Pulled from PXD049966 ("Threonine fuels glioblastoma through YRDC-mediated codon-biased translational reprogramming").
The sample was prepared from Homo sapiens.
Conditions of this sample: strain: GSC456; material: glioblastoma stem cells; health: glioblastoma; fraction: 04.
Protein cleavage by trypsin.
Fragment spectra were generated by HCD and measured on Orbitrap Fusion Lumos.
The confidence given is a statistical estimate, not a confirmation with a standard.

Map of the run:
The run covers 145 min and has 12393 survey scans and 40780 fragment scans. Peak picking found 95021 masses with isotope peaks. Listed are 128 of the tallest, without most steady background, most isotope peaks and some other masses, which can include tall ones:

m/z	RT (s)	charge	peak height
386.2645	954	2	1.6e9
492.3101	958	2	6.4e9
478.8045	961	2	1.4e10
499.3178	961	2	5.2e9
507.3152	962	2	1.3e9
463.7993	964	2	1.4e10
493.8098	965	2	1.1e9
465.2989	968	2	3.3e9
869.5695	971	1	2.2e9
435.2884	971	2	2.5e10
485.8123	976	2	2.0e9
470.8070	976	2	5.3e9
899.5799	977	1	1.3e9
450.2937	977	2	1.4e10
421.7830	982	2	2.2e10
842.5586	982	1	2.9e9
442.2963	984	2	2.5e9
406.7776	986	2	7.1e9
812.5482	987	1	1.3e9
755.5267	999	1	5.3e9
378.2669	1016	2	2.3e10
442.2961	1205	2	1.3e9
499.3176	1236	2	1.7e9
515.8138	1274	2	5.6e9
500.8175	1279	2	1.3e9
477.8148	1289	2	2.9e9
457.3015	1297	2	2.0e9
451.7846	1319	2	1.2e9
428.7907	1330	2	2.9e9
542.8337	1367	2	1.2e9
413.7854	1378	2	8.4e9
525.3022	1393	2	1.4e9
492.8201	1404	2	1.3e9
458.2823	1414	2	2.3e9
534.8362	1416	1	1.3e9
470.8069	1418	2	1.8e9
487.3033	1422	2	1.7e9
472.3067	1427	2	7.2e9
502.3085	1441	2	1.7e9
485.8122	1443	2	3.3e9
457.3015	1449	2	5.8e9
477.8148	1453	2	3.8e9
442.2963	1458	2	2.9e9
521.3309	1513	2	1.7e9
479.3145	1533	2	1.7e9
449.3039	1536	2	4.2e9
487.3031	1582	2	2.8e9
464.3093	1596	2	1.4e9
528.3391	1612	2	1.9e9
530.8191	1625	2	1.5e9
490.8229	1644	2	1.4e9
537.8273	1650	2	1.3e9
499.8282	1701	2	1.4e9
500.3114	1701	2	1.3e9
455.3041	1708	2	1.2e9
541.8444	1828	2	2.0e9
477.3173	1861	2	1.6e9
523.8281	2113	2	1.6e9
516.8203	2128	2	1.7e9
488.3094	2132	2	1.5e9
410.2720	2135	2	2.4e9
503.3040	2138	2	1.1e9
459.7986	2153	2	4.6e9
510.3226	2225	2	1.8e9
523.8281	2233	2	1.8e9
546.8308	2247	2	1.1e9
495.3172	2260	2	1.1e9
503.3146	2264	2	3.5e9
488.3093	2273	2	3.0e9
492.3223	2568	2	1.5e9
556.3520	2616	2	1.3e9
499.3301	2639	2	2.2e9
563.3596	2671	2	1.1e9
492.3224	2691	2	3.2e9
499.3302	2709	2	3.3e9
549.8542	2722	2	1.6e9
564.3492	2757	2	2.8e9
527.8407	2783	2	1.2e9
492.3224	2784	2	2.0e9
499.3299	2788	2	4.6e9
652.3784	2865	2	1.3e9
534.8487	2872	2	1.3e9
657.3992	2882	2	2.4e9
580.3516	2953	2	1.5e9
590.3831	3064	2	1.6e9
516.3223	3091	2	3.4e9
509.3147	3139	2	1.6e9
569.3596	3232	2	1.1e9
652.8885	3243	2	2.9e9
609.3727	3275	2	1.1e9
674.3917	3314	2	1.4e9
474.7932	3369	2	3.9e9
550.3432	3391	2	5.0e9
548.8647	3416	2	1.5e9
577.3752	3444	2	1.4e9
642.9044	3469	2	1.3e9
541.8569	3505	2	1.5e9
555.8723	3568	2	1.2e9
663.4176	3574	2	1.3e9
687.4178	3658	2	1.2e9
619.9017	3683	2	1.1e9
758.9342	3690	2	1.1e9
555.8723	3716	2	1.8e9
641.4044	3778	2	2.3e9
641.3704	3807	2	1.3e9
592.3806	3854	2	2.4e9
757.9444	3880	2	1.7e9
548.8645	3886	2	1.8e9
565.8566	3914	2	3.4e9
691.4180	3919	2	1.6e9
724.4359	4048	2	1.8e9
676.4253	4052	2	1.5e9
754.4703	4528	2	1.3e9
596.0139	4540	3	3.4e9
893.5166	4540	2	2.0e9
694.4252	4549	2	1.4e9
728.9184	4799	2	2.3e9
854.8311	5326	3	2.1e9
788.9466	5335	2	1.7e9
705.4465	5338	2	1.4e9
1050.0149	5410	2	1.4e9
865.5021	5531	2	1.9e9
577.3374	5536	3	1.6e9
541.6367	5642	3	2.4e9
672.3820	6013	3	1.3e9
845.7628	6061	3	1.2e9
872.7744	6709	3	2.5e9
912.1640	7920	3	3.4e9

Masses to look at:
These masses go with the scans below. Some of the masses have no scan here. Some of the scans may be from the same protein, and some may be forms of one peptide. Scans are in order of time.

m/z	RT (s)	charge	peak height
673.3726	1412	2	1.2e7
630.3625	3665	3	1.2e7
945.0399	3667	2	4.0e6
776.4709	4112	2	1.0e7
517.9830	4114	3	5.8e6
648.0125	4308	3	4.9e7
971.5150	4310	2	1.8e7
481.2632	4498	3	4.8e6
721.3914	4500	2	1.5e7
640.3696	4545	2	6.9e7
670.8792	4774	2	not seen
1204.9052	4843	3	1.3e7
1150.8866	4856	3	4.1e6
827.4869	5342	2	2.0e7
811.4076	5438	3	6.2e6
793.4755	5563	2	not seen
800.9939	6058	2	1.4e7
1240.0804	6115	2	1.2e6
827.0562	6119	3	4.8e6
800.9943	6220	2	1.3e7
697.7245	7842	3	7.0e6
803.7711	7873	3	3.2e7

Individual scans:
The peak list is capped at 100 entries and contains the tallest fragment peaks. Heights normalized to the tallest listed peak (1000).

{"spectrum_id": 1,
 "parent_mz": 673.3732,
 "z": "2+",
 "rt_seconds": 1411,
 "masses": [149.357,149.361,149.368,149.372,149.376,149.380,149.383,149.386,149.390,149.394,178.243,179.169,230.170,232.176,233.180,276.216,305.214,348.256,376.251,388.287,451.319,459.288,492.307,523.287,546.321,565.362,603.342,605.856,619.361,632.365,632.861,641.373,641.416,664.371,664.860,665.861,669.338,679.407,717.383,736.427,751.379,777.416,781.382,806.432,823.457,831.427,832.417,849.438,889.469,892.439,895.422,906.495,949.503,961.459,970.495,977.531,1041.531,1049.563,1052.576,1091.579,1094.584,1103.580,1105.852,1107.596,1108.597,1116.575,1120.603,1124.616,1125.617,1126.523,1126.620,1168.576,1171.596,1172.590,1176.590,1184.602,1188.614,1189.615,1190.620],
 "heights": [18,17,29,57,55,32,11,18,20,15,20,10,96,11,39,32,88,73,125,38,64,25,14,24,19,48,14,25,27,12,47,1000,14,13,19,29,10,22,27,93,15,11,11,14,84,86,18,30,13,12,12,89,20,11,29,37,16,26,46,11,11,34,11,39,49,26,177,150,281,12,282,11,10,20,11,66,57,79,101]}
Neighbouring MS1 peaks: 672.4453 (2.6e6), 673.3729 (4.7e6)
Matched peaks: 451.319 = y1 | 565.362 = y2 | 679.407 = y3 | 736.427 = y4 | 823.457 = y5 | 970.495 = y6 | 376.251 = b1 | 523.287 = b2 | 781.382 = b5 | 895.422 = b6 | 806.432 = y5-NH3 | 906.495 = y6-CH4SO | 459.288 = b2-CH4SO | 546.321 = b3-CH4SO | 603.342 = b4-CH4SO | 717.383 = b5-CH4SO | 831.427 = b6-CH4SO | 348.256 = a1 | 641.373 = precursor-CH4SO++ | 664.371 = precursor-H2O++ | 664.860 = precursor-NH3++ | 305.214 = intact tag
Peptide: (tmtpro)-AM(ox)SGNNK(tmtpro)
Posterior probability: 90%
Source protein: Heat shock 70 kDa protein 13 (HSPA13, P48723)

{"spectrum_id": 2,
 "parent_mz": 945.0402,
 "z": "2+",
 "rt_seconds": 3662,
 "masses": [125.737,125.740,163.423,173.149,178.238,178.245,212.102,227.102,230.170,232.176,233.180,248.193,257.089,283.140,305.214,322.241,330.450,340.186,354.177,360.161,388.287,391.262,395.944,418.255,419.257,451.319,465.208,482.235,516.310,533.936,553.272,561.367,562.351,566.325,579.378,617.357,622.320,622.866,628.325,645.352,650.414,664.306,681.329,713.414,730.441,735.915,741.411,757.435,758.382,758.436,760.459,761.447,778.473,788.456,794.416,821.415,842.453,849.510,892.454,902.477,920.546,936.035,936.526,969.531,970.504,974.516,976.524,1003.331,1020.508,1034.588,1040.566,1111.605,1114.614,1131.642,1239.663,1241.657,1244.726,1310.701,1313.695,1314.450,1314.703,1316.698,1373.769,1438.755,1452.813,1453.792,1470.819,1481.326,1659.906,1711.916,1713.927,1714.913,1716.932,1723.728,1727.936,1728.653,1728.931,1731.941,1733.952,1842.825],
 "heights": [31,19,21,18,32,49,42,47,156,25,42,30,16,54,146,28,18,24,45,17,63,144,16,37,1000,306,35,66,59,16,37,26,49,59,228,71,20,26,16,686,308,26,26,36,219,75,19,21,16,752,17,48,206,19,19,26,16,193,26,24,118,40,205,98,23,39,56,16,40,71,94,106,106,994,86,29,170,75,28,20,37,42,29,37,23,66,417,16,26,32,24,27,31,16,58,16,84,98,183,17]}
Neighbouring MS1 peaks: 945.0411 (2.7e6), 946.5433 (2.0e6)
Matched peaks: 451.319 = y1 | 579.378 = y2 | 650.414 = y3 | 778.473 = y4 | 849.510 = y5 | 920.546 = y6 | 1034.588 = y7 | 1131.642 = y8 | 566.325 = y8++ | 1244.726 = y9 | 622.866 = y9++ | 1373.769 = y10 | 1470.819 = y11 | 735.915 = y11++ | 419.257 = b1 | 516.310 = b2 | 645.352 = b3 | 758.436 = b4 | 969.531 = b6 | 1040.566 = b7 | 1111.605 = b8 | 1239.663 = b9 | 1310.701 = b10 | 1438.755 = b11 | 561.367 = y2-H2O | 562.351 = y2-NH3 | 760.459 = y4-H2O | 761.447 = y4-NH3 | 1114.614 = y8-NH3 | 1452.813 = y11-H2O | 1453.792 = y11-NH3 | 628.325 = b3-NH3 | 741.411 = b4-NH3 | 391.262 = a1 | 617.357 = a3 | 730.441 = a4 | 936.035 = precursor-H2O++ | 936.526 = precursor-NH3++ | 212.102 = int(PN) | 227.102 = int(PE) | 283.140 = int(PNA) | 340.186 = int(PEL) | 354.177 = int(PNAA) | 482.235 = int(PNAAQ) | 553.272 = int(PNAAQA) | 622.320 = int(PELPNA) | 305.214 = intact tag
Peptide: (tmtpro)-NPELPNAAQAQK(tmtpro)
Posterior probability: 99%
Source protein: SWI/SNF-related matrix-associated actin-dependent regulator of chromatin subfamily A member 5 (SMARCA5, O60264)

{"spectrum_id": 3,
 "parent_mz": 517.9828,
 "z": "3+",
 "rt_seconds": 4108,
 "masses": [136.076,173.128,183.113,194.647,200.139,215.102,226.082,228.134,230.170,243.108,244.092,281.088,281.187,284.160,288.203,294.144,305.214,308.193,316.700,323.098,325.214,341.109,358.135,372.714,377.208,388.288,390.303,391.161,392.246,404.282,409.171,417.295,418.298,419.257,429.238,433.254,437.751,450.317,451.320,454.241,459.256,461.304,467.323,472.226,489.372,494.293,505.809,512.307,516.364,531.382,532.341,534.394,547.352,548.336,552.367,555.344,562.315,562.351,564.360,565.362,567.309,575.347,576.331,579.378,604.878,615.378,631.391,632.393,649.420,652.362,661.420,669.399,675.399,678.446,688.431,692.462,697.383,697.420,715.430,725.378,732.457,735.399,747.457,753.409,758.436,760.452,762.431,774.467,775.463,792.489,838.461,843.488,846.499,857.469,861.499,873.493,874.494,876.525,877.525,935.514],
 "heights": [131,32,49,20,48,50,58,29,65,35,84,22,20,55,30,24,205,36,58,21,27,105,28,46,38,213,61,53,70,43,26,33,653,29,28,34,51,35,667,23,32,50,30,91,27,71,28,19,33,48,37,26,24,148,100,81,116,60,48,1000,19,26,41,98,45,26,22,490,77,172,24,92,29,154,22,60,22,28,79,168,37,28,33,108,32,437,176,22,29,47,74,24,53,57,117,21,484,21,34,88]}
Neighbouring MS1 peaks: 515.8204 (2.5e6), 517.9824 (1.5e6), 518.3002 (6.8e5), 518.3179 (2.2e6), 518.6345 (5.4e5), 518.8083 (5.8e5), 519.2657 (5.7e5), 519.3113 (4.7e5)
Matched peaks: 451.320 = y1 | 565.362 = y2 | 678.446 = y3 | 792.489 = y4 | 418.298 = b1 | 632.393 = b3 | 760.452 = b4 | 874.494 = b5 | 547.352 = y2-H2O | 548.336 = y2-NH3 | 661.420 = y3-NH3 | 775.463 = y4-NH3 | 857.469 = b5-NH3 | 390.303 = a1 | 489.372 = a2 | 732.457 = a4 | 846.499 = a5 | 512.307 = precursor-NH3+++ | 200.139 = int(NL-CO) | 215.102 = int(VD) | 228.134 = int(NL) | 243.108 = int(QN) | 244.092 = int(DQ) | 358.135 = int(DQN) | 305.214 = intact tag
Peptide: (tmtpro)-LVDQNLNK(tmtpro)
Posterior probability: 99%
Source protein: SWI/SNF-related matrix-associated actin-dependent regulator of chromatin subfamily A member 5 (SMARCA5, O60264)

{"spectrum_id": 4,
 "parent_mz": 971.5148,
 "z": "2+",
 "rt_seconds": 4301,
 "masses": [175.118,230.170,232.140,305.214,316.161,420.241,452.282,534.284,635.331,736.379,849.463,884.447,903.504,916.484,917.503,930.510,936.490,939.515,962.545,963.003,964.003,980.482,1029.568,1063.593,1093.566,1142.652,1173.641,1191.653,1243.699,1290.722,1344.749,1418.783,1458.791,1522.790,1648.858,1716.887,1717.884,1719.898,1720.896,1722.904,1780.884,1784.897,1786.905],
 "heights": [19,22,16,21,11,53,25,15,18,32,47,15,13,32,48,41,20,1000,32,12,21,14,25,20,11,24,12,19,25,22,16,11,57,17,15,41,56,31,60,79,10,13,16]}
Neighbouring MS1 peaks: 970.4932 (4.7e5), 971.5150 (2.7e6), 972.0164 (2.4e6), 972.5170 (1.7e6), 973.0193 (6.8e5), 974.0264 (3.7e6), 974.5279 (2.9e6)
Matched peaks: 175.118 = y1 | 980.482 = y8 | 1093.566 = y9 | 1522.790 = y13 | 420.241 = b1 | 534.284 = b2 | 635.331 = b3 | 736.379 = b4 | 849.463 = b5 | 962.545 = b6 | 1063.593 = b7 | 1191.653 = b8 | 1290.722 = b9 | 1418.783 = b10 | 916.484 = y8-CH4SO | 1029.568 = y9-CH4SO | 1142.652 = y10-CH4SO | 1243.699 = y11-CH4SO | 1344.749 = y12-CH4SO | 1458.791 = y13-CH4SO | 1173.641 = b8-H2O | 939.515 = precursor-CH4SO++ | 963.003 = precursor-NH3++ | 305.214 = intact tag
Peptide: (tmtpro)-DNTTLLTQVQTTM(ox)R
Posterior probability: 99%
Source protein: Dynactin subunit 2 (DCTN2, Q13561)

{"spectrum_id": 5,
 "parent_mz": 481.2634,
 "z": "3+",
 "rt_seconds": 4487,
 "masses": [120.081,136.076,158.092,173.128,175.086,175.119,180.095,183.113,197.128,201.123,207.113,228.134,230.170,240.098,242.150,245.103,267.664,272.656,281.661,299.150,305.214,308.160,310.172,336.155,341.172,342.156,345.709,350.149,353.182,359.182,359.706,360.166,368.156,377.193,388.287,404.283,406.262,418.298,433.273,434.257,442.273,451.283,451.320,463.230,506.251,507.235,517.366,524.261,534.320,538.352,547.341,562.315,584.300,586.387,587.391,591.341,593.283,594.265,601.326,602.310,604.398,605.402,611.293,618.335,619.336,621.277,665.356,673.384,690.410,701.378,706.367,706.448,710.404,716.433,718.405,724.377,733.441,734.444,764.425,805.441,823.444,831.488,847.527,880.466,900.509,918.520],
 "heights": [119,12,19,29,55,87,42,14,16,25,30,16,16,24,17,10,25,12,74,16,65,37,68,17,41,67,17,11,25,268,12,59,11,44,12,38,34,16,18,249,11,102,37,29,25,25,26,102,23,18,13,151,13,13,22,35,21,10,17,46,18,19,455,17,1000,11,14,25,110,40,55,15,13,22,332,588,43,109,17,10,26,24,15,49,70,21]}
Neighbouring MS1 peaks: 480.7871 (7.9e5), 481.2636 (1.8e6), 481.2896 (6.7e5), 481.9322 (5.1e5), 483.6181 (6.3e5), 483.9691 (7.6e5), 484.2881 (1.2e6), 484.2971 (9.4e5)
Matched peaks: 175.119 = y1 | 377.193 = y2 | 524.261 = y3 | 611.293 = y4 | 724.377 = y5 | 823.444 = y6 | 880.466 = y7 | 434.257 = b1 | 562.315 = b2 | 619.336 = b3 | 718.405 = b4 | 831.488 = b5 | 918.520 = b6 | 158.092 = y1-NH3 | 359.182 = y2-H2O | 360.166 = y2-NH3 | 506.251 = y3-H2O | 507.235 = y3-NH3 | 593.283 = y4-H2O | 594.265 = y4-NH3 | 706.367 = y5-H2O | 805.441 = y6-H2O | 601.326 = b3-H2O | 602.310 = b3-NH3 | 701.378 = b4-NH3 | 900.509 = b6-H2O | 406.262 = a1 | 534.320 = a2 | 591.341 = a3 | 690.410 = a4 | 173.128 = int(LS-CO) | 183.113 = int(LS-H2O) | 201.123 = int(LS) | 350.149 = int(FW(ox)) | 120.081 = imm(F) | 305.214 = intact tag
Peptide: (tmtpro)-EQGVLSFW(ox)R
Posterior probability: 90%
Source protein: ADP/ATP translocase 2 (SLC25A5, P05141) (or a close relative)

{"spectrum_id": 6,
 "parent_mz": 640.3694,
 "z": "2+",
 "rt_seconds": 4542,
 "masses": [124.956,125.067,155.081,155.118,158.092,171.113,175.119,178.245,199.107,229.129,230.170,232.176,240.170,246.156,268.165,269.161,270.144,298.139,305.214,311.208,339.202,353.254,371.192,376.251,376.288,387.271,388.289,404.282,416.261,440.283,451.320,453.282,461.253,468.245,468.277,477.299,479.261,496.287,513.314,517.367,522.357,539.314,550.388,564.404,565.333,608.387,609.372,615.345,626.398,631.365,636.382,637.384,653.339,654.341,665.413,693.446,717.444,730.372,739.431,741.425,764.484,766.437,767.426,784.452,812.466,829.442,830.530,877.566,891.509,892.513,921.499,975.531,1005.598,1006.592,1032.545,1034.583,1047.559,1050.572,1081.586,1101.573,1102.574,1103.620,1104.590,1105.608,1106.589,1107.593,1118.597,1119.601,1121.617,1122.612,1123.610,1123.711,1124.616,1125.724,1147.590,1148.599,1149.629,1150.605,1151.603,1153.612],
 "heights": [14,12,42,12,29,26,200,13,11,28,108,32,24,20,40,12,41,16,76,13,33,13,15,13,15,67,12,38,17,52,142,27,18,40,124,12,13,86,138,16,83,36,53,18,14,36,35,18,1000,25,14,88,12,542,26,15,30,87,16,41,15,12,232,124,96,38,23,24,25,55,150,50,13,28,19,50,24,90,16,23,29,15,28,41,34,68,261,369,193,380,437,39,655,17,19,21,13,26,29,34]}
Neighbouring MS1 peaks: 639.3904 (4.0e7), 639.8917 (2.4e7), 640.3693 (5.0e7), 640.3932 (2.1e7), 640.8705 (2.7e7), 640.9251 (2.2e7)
Matched peaks: 175.119 = y1 | 246.156 = y2 | 416.261 = y4 | 513.314 = y5 | 626.398 = y6 | 741.425 = y7 | 812.466 = y8 | 468.277 = b1 | 539.314 = b2 | 654.341 = b3 | 767.426 = b4 | 921.499 = b6 | 1034.583 = b7 | 158.092 = y1-NH3 | 229.129 = y2-NH3 | 496.287 = y5-NH3 | 609.372 = y6-NH3 | 440.283 = a1 | 739.431 = a4 | 1006.592 = a7 | 631.365 = precursor-H2O++ | 268.165 = int(LPG) | 339.202 = int(PGIA) | 305.214 = intact tag
Peptide: (tmtpro)-YADLPGIAR
Posterior probability: 99%
Source protein: Dynactin subunit 2 (DCTN2, Q13561)

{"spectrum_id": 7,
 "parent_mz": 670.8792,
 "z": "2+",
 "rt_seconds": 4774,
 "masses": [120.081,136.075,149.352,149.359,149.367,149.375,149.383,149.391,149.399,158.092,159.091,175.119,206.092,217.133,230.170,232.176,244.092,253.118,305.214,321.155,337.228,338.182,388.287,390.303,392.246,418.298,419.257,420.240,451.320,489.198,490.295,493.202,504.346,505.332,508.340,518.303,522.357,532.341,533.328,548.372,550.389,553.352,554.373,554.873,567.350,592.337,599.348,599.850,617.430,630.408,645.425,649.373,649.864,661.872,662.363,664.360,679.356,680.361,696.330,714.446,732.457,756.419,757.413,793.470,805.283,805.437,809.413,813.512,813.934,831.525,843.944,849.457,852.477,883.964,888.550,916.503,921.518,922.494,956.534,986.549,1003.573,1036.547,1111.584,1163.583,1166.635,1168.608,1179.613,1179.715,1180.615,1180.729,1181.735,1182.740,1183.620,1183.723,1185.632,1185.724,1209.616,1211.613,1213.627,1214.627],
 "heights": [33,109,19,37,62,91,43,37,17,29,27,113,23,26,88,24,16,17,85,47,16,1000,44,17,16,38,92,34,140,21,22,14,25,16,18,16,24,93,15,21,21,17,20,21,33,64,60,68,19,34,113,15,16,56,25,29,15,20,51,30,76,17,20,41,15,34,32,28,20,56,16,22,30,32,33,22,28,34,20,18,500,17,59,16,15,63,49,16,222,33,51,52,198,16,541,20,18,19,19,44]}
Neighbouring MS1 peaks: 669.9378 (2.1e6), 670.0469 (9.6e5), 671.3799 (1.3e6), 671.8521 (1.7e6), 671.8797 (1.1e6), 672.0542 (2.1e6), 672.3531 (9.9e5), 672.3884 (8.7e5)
Matched peaks: 175.119 = y1 | 338.182 = y2 | 696.330 = y6 | 809.413 = y7 | 922.494 = y8 | 419.257 = b1 | 532.341 = b2 | 645.425 = b3 | 732.457 = b4 | 831.525 = b5 | 888.550 = b6 | 1003.573 = b7 | 1166.635 = b8 | 158.092 = y1-NH3 | 321.155 = y2-NH3 | 493.202 = y4-NH3 | 714.446 = b4-H2O | 813.512 = b5-H2O | 986.549 = b7-NH3 | 504.346 = a2 | 617.430 = a3 | 661.872 = precursor-H2O++ | 662.363 = precursor-NH3++ | 136.075 = imm(Y) | 305.214 = intact tag
Peptide: (tmtpro)-NLLSVGDYR
Posterior probability: 99%
Source protein: SWI/SNF-related matrix-associated actin-dependent regulator of chromatin subfamily A member 5 (SMARCA5, O60264)

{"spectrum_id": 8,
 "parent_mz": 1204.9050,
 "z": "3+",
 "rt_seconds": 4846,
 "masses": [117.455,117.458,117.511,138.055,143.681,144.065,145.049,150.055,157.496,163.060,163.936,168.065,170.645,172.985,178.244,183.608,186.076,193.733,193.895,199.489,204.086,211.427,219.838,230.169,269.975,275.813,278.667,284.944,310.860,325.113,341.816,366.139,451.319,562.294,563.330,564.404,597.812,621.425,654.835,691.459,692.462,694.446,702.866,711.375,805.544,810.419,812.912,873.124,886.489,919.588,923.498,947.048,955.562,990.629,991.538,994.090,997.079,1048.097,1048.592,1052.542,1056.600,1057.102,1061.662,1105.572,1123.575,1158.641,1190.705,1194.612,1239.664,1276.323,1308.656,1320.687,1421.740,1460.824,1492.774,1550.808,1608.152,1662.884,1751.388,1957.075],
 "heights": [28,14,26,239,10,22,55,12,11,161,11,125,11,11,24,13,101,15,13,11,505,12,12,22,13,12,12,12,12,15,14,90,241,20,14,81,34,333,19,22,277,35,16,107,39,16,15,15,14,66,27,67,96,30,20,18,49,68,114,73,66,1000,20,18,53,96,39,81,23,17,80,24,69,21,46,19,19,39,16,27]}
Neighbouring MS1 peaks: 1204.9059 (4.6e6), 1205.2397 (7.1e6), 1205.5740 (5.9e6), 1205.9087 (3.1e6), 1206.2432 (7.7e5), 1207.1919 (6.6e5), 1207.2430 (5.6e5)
Matched peaks: 451.319 = y1 | 564.404 = y2 | 621.425 = y3 | 692.462 = y4 | 805.544 = y5 | 919.588 = y6 | 990.629 = y7 | 1061.662 = y8 | 1190.705 = y9 | 991.538 = b7 | 1105.572 = b8 | 138.055 = HexNAc fragment oxonium | 144.065 = HexNAc fragment oxonium | 168.065 = HexNAc-2H2O oxonium | 186.076 = HexNAc-H2O oxonium | 204.086 = HexNAc oxonium | 366.139 = HexHexNAc oxonium | 955.562 = Y0++ | 1057.102 = Y1++ | 1158.641 = Y2++ | 1239.664 = Y3++ | 1320.687 = Y4++
Peptide: (tmtpro)-N(HexNAc2Hex8)STIEAANLAGLK(tmtpro)
Posterior probability: 90%
Source protein: Heat shock 70 kDa protein 13 (HSPA13, P48723)

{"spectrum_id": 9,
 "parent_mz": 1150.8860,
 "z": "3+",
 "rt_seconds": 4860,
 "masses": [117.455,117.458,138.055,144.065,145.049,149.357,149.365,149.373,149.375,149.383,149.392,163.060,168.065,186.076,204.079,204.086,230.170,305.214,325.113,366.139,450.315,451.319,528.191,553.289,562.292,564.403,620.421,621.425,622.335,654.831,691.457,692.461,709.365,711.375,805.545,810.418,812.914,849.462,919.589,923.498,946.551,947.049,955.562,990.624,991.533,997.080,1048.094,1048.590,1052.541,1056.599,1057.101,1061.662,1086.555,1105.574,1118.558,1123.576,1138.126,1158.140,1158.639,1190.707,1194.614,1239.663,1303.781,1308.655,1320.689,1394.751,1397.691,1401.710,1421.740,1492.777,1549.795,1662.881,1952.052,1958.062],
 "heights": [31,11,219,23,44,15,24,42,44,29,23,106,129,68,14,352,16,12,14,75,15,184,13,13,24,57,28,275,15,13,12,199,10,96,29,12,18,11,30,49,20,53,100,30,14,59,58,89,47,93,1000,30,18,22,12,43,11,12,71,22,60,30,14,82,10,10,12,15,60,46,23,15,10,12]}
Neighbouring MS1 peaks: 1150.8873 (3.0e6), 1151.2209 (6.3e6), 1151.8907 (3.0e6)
Matched peaks: 451.319 = y1 | 564.403 = y2 | 621.425 = y3 | 692.461 = y4 | 805.545 = y5 | 919.589 = y6 | 990.624 = y7 | 1061.662 = y8 | 1190.707 = y9 | 1303.781 = y10 | 849.462 = b5 | 991.533 = b7 | 1105.574 = b8 | 138.055 = HexNAc fragment oxonium | 144.065 = HexNAc fragment oxonium | 168.065 = HexNAc-2H2O oxonium | 186.076 = HexNAc-H2O oxonium | 204.086 = HexNAc oxonium | 366.139 = HexHexNAc oxonium | 528.191 = Hex2HexNAc oxonium | 955.562 = Y0++ | 1057.101 = Y1++ | 1158.639 = Y2++ | 1239.663 = Y3++ | 1320.689 = Y4++ | 1401.710 = Y5++ | 305.214 = intact tag
Peptide: (tmtpro)-N(HexNAc2Hex7)STIEAANLAGLK(tmtpro)
Posterior probability: 90%
Source protein: Heat shock 70 kDa protein 13 (HSPA13, P48723)

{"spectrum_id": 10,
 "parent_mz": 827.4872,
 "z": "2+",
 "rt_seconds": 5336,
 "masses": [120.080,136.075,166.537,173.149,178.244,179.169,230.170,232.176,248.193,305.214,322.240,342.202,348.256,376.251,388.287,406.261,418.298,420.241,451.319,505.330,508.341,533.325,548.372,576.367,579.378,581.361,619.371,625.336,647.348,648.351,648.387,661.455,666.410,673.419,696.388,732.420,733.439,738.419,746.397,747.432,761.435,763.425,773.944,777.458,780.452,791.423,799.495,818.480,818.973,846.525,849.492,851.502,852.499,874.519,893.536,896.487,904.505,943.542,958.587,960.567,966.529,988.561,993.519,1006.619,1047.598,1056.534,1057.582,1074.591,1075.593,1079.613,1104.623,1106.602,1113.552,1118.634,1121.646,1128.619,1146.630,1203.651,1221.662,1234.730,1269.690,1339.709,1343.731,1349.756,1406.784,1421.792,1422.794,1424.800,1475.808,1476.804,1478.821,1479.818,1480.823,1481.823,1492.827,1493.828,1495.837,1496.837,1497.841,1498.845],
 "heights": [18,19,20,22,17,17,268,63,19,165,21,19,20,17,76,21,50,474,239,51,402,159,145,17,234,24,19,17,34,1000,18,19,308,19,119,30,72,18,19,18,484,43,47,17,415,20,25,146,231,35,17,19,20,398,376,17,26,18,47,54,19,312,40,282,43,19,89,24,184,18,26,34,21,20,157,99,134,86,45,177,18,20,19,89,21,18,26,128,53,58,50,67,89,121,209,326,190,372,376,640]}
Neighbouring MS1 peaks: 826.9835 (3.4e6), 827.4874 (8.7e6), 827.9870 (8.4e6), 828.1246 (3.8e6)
Matched peaks: 451.319 = y1 | 508.341 = y2 | 579.378 = y3 | 666.410 = y4 | 780.452 = y5 | 893.536 = y6 | 1006.619 = y7 | 1121.646 = y8 | 1234.730 = y9 | 420.241 = b1 | 533.325 = b2 | 648.351 = b3 | 761.435 = b4 | 874.519 = b5 | 988.561 = b6 | 1075.593 = b7 | 1146.630 = b8 | 1203.651 = b9 | 763.425 = y5-NH3 | 1104.623 = y8-NH3 | 1057.582 = b7-H2O | 1128.619 = b8-H2O | 505.330 = a2 | 733.439 = a4 | 846.525 = a5 | 960.567 = a6 | 1047.598 = a7 | 1118.634 = a8 | 818.480 = precursor-H2O++ | 818.973 = precursor-NH3++ | 342.202 = int(IDI) | 305.214 = intact tag
Peptide: (tmtpro)-DIDILNSAGK(tmtpro)
Posterior probability: 99%
Source protein: SWI/SNF-related matrix-associated actin-dependent regulator of chromatin subfamily A member 5 (SMARCA5, O60264)

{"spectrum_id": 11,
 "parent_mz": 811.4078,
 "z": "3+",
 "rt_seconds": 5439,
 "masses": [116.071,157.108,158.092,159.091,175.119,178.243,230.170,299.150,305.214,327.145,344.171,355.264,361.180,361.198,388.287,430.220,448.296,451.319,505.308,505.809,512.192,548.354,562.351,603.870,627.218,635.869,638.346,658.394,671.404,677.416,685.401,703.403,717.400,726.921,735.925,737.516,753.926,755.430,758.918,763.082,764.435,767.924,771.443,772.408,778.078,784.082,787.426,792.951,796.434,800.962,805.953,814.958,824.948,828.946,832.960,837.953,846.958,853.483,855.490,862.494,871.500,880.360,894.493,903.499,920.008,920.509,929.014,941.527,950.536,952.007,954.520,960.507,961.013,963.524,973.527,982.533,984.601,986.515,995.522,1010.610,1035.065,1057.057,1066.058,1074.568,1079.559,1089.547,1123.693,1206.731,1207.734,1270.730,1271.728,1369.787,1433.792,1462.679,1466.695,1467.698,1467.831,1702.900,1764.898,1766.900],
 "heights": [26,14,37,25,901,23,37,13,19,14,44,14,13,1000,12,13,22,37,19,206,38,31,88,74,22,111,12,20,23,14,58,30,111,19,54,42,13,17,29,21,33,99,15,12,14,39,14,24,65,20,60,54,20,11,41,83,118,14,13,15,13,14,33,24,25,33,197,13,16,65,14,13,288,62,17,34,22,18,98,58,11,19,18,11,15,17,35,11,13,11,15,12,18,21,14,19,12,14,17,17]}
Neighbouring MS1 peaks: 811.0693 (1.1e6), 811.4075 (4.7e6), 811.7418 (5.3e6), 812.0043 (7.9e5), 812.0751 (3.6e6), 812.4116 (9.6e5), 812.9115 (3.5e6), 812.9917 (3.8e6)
Matched peaks: 175.119 = y1 | 361.198 = y2 | 512.192 = y3 | 627.218 = y4 | 737.516 = b1 | 448.296 = b3++ | 1010.610 = b4 | 505.809 = b4++ | 1123.693 = b5 | 562.351 = b5++ | 1270.730 = b6 | 635.869 = b6++ | 1433.792 = b7 | 717.400 = b7++ | 767.924 = b8++ | 796.434 = b9++ | 846.958 = b10++ | 903.499 = b11++ | 961.013 = b12++ | 157.108 = y1-H2O | 158.092 = y1-NH3 | 344.171 = y2-NH3 | 880.360 = y7-H2O | 1206.731 = b6-CH4SO | 1369.787 = b7-CH4SO | 758.918 = b8-H2O++ | 787.426 = b9-H2O++ | 837.953 = b10-H2O++ | 894.493 = b11-H2O++ | 952.007 = b12-H2O++ | 159.091 = imm(W) | 305.214 = intact tag | 1207.734 = b6-CH4SO 13C | 1271.728 = b6 13C
Peptide: (tmtpro)-K(tmtpro)GTDIM(ox)YTGTLDC(triox)WR
Posterior probability: 90%
Source protein: ADP/ATP translocase 2 (SLC25A5, P05141)

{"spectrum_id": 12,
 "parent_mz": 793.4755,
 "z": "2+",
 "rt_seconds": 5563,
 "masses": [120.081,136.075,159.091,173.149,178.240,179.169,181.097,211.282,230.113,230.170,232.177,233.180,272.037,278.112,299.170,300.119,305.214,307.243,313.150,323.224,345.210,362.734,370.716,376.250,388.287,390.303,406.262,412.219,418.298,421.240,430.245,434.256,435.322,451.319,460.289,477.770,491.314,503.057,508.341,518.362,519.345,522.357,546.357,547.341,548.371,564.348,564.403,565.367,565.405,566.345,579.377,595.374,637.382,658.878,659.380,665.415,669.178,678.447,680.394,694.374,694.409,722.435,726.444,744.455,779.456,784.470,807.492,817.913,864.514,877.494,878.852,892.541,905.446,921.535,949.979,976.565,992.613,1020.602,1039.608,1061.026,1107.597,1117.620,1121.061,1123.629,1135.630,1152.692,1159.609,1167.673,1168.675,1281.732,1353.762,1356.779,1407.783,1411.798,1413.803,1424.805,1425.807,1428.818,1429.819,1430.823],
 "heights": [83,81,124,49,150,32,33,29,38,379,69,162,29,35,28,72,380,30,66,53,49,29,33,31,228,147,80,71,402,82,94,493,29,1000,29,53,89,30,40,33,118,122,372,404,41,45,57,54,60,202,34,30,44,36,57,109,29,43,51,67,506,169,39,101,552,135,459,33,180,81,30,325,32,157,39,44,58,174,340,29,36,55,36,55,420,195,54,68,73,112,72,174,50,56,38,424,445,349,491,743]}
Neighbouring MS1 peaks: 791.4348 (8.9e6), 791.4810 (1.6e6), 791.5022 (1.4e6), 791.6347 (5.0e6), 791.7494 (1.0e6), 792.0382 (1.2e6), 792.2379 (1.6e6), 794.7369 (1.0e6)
Matched peaks: 451.319 = y1 | 566.345 = y2 | 665.415 = y3 | 722.435 = y4 | 779.456 = y5 | 892.541 = y6 | 1039.608 = y7 | 1152.692 = y8 | 434.256 = b1 | 547.341 = b2 | 694.409 = b3 | 807.492 = b4 | 864.514 = b5 | 921.535 = b6 | 1020.602 = b7 | 1135.630 = b8 | 1117.620 = b8-H2O | 406.262 = a1 | 519.345 = a2 | 992.613 = a7 | 784.470 = precursor-H2O++ | 120.081 = imm(F) | 305.214 = intact tag
Peptide: (tmtpro)-Q(deam)IFLGGVDK(tmtpro)
Posterior probability: 99%
Source protein: ADP/ATP translocase 2 (SLC25A5, P05141) (or a close relative)

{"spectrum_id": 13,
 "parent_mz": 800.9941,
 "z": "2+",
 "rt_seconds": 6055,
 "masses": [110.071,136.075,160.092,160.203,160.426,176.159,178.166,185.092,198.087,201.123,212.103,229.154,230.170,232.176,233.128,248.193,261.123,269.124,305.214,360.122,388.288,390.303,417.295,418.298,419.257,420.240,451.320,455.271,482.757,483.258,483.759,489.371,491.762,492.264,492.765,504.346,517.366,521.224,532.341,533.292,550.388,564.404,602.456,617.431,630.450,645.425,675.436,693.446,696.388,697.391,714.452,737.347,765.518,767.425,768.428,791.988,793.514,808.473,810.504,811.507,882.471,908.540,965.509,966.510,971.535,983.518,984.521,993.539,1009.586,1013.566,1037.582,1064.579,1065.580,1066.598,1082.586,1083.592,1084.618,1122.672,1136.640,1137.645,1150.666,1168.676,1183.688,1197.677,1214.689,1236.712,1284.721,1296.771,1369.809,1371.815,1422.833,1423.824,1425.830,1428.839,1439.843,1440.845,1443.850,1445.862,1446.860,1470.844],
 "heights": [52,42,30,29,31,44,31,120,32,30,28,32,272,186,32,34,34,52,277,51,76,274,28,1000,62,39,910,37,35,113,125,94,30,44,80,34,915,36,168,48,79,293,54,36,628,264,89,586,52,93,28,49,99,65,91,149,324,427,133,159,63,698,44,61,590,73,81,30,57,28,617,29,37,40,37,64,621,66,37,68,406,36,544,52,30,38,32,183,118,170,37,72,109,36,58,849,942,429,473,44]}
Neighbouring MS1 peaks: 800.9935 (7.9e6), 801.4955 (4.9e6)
Matched peaks: 451.320 = y1 | 564.404 = y2 | 693.446 = y3 | 808.473 = y4 | 971.535 = y5 | 1084.618 = y6 | 1183.688 = y7 | 418.298 = b1 | 517.366 = b2 | 630.450 = b3 | 793.514 = b4 | 908.540 = b5 | 1037.582 = b6 | 1150.666 = b7 | 675.436 = y3-H2O | 390.303 = a1 | 489.371 = a2 | 602.456 = a3 | 765.518 = a4 | 1009.586 = a6 | 1122.672 = a7 | 791.988 = precursor-H2O++ | 521.224 = int(LYDE) | 136.075 = imm(Y) | 305.214 = intact tag
Peptide: (tmtpro)-LVLYDEIK(tmtpro)
Posterior probability: 50%
Other possibilities: (tmtpro)-LVLYDELK(tmtpro), probability 50%
Source protein: ADP/ATP translocase 2 (SLC25A5, P05141) (or a close relative)

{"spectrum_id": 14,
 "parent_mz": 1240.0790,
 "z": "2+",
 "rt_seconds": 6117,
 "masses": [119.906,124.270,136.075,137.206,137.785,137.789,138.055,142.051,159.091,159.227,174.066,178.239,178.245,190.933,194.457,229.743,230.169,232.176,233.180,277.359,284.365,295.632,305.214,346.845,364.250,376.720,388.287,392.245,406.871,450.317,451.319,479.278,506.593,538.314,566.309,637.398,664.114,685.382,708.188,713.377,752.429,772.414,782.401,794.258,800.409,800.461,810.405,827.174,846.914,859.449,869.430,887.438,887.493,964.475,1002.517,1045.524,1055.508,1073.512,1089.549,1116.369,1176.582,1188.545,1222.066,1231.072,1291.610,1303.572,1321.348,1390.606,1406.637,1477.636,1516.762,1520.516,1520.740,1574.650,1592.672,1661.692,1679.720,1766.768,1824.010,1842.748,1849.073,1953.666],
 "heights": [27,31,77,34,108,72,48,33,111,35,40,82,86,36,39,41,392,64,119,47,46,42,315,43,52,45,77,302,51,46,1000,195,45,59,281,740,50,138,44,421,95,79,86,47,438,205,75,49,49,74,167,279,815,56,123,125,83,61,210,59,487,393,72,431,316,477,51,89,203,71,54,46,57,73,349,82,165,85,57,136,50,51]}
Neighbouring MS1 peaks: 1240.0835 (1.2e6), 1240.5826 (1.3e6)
Matched peaks: 451.319 = y1 | 637.398 = y2 | 800.461 = y3 | 887.493 = y4 | 1002.517 = y5 | 1089.549 = y6 | 1176.582 = y7 | 1291.610 = y8 | 1406.637 = y9 | 1766.768 = y12 | 392.245 = b1 | 479.278 = b2 | 566.309 = b3 | 713.377 = b4 | 800.409 = b5 | 887.438 = b6 | 1073.512 = b7 | 1188.545 = b8 | 1303.572 = b9 | 1390.606 = b10 | 1477.636 = b11 | 1592.672 = b12 | 1842.748 = b14 | 782.401 = b5-H2O | 869.430 = b6-H2O | 1055.508 = b7-H2O | 1574.650 = b12-H2O | 1661.692 = b13-H2O | 364.250 = a1 | 538.314 = a3 | 685.382 = a4 | 772.414 = a5 | 859.449 = a6 | 1045.524 = a7 | 1231.072 = precursor-H2O++ | 136.075 = imm(Y) | 159.091 = imm(W) | 305.214 = intact tag
Peptide: (tmtpro)-SSSFSSWDDSSDSYWK(tmtpro)
Posterior probability: 99%
Source protein: ADP-ribosylation factor GTPase-activating protein 3 (ARFGAP3, Q9NP61)

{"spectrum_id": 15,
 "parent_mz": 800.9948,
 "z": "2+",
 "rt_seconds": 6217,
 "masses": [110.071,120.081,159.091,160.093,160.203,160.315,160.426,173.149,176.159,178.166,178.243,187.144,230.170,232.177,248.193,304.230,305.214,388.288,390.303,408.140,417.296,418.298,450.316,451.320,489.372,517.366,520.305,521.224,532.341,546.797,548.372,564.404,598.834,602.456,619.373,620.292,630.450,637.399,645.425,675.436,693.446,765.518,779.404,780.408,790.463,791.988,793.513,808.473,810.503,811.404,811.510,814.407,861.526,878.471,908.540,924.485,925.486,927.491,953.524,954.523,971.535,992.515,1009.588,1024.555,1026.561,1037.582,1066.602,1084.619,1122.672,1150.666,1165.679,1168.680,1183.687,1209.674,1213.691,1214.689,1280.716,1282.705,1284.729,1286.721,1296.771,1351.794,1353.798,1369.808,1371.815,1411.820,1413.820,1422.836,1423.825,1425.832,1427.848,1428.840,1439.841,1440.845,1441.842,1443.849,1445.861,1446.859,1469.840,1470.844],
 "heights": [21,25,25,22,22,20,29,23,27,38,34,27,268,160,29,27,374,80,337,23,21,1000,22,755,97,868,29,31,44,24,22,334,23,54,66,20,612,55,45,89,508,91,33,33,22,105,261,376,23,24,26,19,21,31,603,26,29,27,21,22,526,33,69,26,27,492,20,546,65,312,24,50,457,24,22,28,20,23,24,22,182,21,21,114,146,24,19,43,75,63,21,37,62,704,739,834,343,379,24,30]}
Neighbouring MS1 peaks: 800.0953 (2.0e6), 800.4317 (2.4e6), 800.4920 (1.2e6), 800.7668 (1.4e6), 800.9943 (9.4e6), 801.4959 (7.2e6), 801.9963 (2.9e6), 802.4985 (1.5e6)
Matched peaks: 451.320 = y1 | 564.404 = y2 | 693.446 = y3 | 808.473 = y4 | 971.535 = y5 | 1084.619 = y6 | 1183.687 = y7 | 418.298 = b1 | 517.366 = b2 | 630.450 = b3 | 793.513 = b4 | 908.540 = b5 | 1037.582 = b6 | 1150.666 = b7 | 675.436 = y3-H2O | 790.463 = y4-H2O | 953.524 = y5-H2O | 1066.602 = y6-H2O | 1165.679 = y7-H2O | 390.303 = a1 | 489.372 = a2 | 602.456 = a3 | 765.518 = a4 | 1009.588 = a6 | 1122.672 = a7 | 791.988 = precursor-H2O++ | 408.140 = int(YDE) | 521.224 = int(LYDE) | 305.214 = intact tag | 954.523 = y5-H2O 13C
Peptide: (tmtpro)-LVLYDEIK(tmtpro)
Posterior probability: 50%
Other possibilities: (tmtpro)-LVLYDELK(tmtpro), probability 50%
Source protein: ADP/ATP translocase 2 (SLC25A5, P05141) (or a close relative)

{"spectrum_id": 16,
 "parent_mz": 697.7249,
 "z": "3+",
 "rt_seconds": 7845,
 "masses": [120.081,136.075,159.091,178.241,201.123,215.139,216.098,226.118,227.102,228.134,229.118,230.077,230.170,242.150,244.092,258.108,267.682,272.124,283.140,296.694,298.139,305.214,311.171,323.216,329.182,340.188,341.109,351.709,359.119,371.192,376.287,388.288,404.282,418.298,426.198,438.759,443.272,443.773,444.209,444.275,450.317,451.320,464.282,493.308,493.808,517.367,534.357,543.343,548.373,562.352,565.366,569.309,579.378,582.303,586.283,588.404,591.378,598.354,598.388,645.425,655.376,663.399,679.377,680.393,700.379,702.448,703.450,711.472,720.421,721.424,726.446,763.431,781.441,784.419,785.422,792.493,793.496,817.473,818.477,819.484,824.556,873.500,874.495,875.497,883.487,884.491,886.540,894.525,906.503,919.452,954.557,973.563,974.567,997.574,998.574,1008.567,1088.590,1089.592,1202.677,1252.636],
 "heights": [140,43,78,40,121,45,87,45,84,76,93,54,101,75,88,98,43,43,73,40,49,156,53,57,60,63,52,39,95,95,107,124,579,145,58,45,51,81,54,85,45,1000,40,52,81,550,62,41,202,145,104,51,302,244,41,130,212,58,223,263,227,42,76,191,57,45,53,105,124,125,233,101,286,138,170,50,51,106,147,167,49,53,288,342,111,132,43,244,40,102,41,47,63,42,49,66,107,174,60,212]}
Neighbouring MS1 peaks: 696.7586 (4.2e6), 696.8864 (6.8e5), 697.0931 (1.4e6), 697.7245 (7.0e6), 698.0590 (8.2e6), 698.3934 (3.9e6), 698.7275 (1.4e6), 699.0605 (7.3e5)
Matched peaks: 451.320 = y1 | 579.378 = y2 | 726.446 = y3 | 954.557 = y5 | 418.298 = b1 | 565.366 = b2 | 680.393 = b3 | 781.441 = b4 | 894.525 = b5 | 1008.567 = b6 | 1252.636 = b8 | 562.352 = y2-NH3 | 763.431 = b4-H2O | 311.171 = int(TLN-H2O) | 329.182 = int(TLN) | 341.109 = int(NED-H2O) | 359.119 = int(NED) | 444.209 = int(DTLN) | 120.081 = imm(F) | 305.214 = intact tag
Peptide: (tmtpro)-LFDTLNEDLFQK(tmtpro)
Posterior probability: 99%
Source protein: Heat shock 70 kDa protein 13 (HSPA13, P48723)

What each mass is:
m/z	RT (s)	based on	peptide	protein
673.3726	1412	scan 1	(tmtpro)-AM(ox)SGNNK(tmtpro)	HSPA13
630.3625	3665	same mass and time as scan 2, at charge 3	(tmtpro)-NPELPNAAQAQK(tmtpro)	SMARCA5
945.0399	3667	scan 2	(tmtpro)-NPELPNAAQAQK(tmtpro)	SMARCA5
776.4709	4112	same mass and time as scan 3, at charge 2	(tmtpro)-LVDQNLNK(tmtpro)	SMARCA5
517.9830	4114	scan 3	(tmtpro)-LVDQNLNK(tmtpro)	SMARCA5
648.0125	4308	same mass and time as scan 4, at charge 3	(tmtpro)-DNTTLLTQVQTTM(ox)R	DCTN2
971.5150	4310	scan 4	(tmtpro)-DNTTLLTQVQTTM(ox)R	DCTN2
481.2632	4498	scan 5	(tmtpro)-EQGVLSFW(ox)R	SLC25A5 (or a close relative)
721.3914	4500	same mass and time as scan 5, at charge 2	(tmtpro)-EQGVLSFW(ox)R	SLC25A5 (or a close relative)
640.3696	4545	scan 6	(tmtpro)-YADLPGIAR	DCTN2
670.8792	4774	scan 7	(tmtpro)-NLLSVGDYR	SMARCA5
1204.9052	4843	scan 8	(tmtpro)-N(HexNAc2Hex8)STIEAANLAGLK(tmtpro)	HSPA13
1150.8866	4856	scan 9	(tmtpro)-N(HexNAc2Hex7)STIEAANLAGLK(tmtpro)	HSPA13
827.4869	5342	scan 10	(tmtpro)-DIDILNSAGK(tmtpro)	SMARCA5
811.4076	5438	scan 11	(tmtpro)-K(tmtpro)GTDIM(ox)YTGTLDC(triox)WR	SLC25A5
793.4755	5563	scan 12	(tmtpro)-Q(deam)IFLGGVDK(tmtpro)	SLC25A5 (or a close relative)
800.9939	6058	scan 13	(tmtpro)-LVLYDEIK(tmtpro) (I or L uncertain)	SLC25A5 (or a close relative)
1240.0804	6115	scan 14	(tmtpro)-SSSFSSWDDSSDSYWK(tmtpro)	ARFGAP3
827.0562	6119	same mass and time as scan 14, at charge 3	(tmtpro)-SSSFSSWDDSSDSYWK(tmtpro)	ARFGAP3
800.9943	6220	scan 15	(tmtpro)-LVLYDEIK(tmtpro) (I or L uncertain)	SLC25A5 (or a close relative)
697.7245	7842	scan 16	(tmtpro)-LFDTLNEDLFQK(tmtpro)	HSPA13
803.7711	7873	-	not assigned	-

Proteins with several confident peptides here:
- Scans 1, 8, 9 and 16: 3 peptides of Heat shock 70 kDa protein 13 (HSPA13, P48723). These scans cover residues 184-196, 247-253 and 369-380 of its 471 residues.
- Scans 2, 3, 7 and 10: 4 peptides of SWI/SNF-related matrix-associated actin-dependent regulator of chromatin subfamily A member 5 (SMARCA5, O60264). These scans cover residues 134-142, 431-440, 637-644 and 803-814 of its 1052 residues.
- Scans 4 and 6: 2 peptides of Dynactin subunit 2 (DCTN2, Q13561). These scans cover residues 6-14 and 366-379 of its 401 residues.
- Scans 5, 11, 12, 13 and 15: 4 peptides of ADP/ATP translocase 2 (SLC25A5, P05141). These scans cover residues 64-72, 97-105, 245-259 and 288-295 of its 298 residues. 3 of the peptides could also come from a close relative.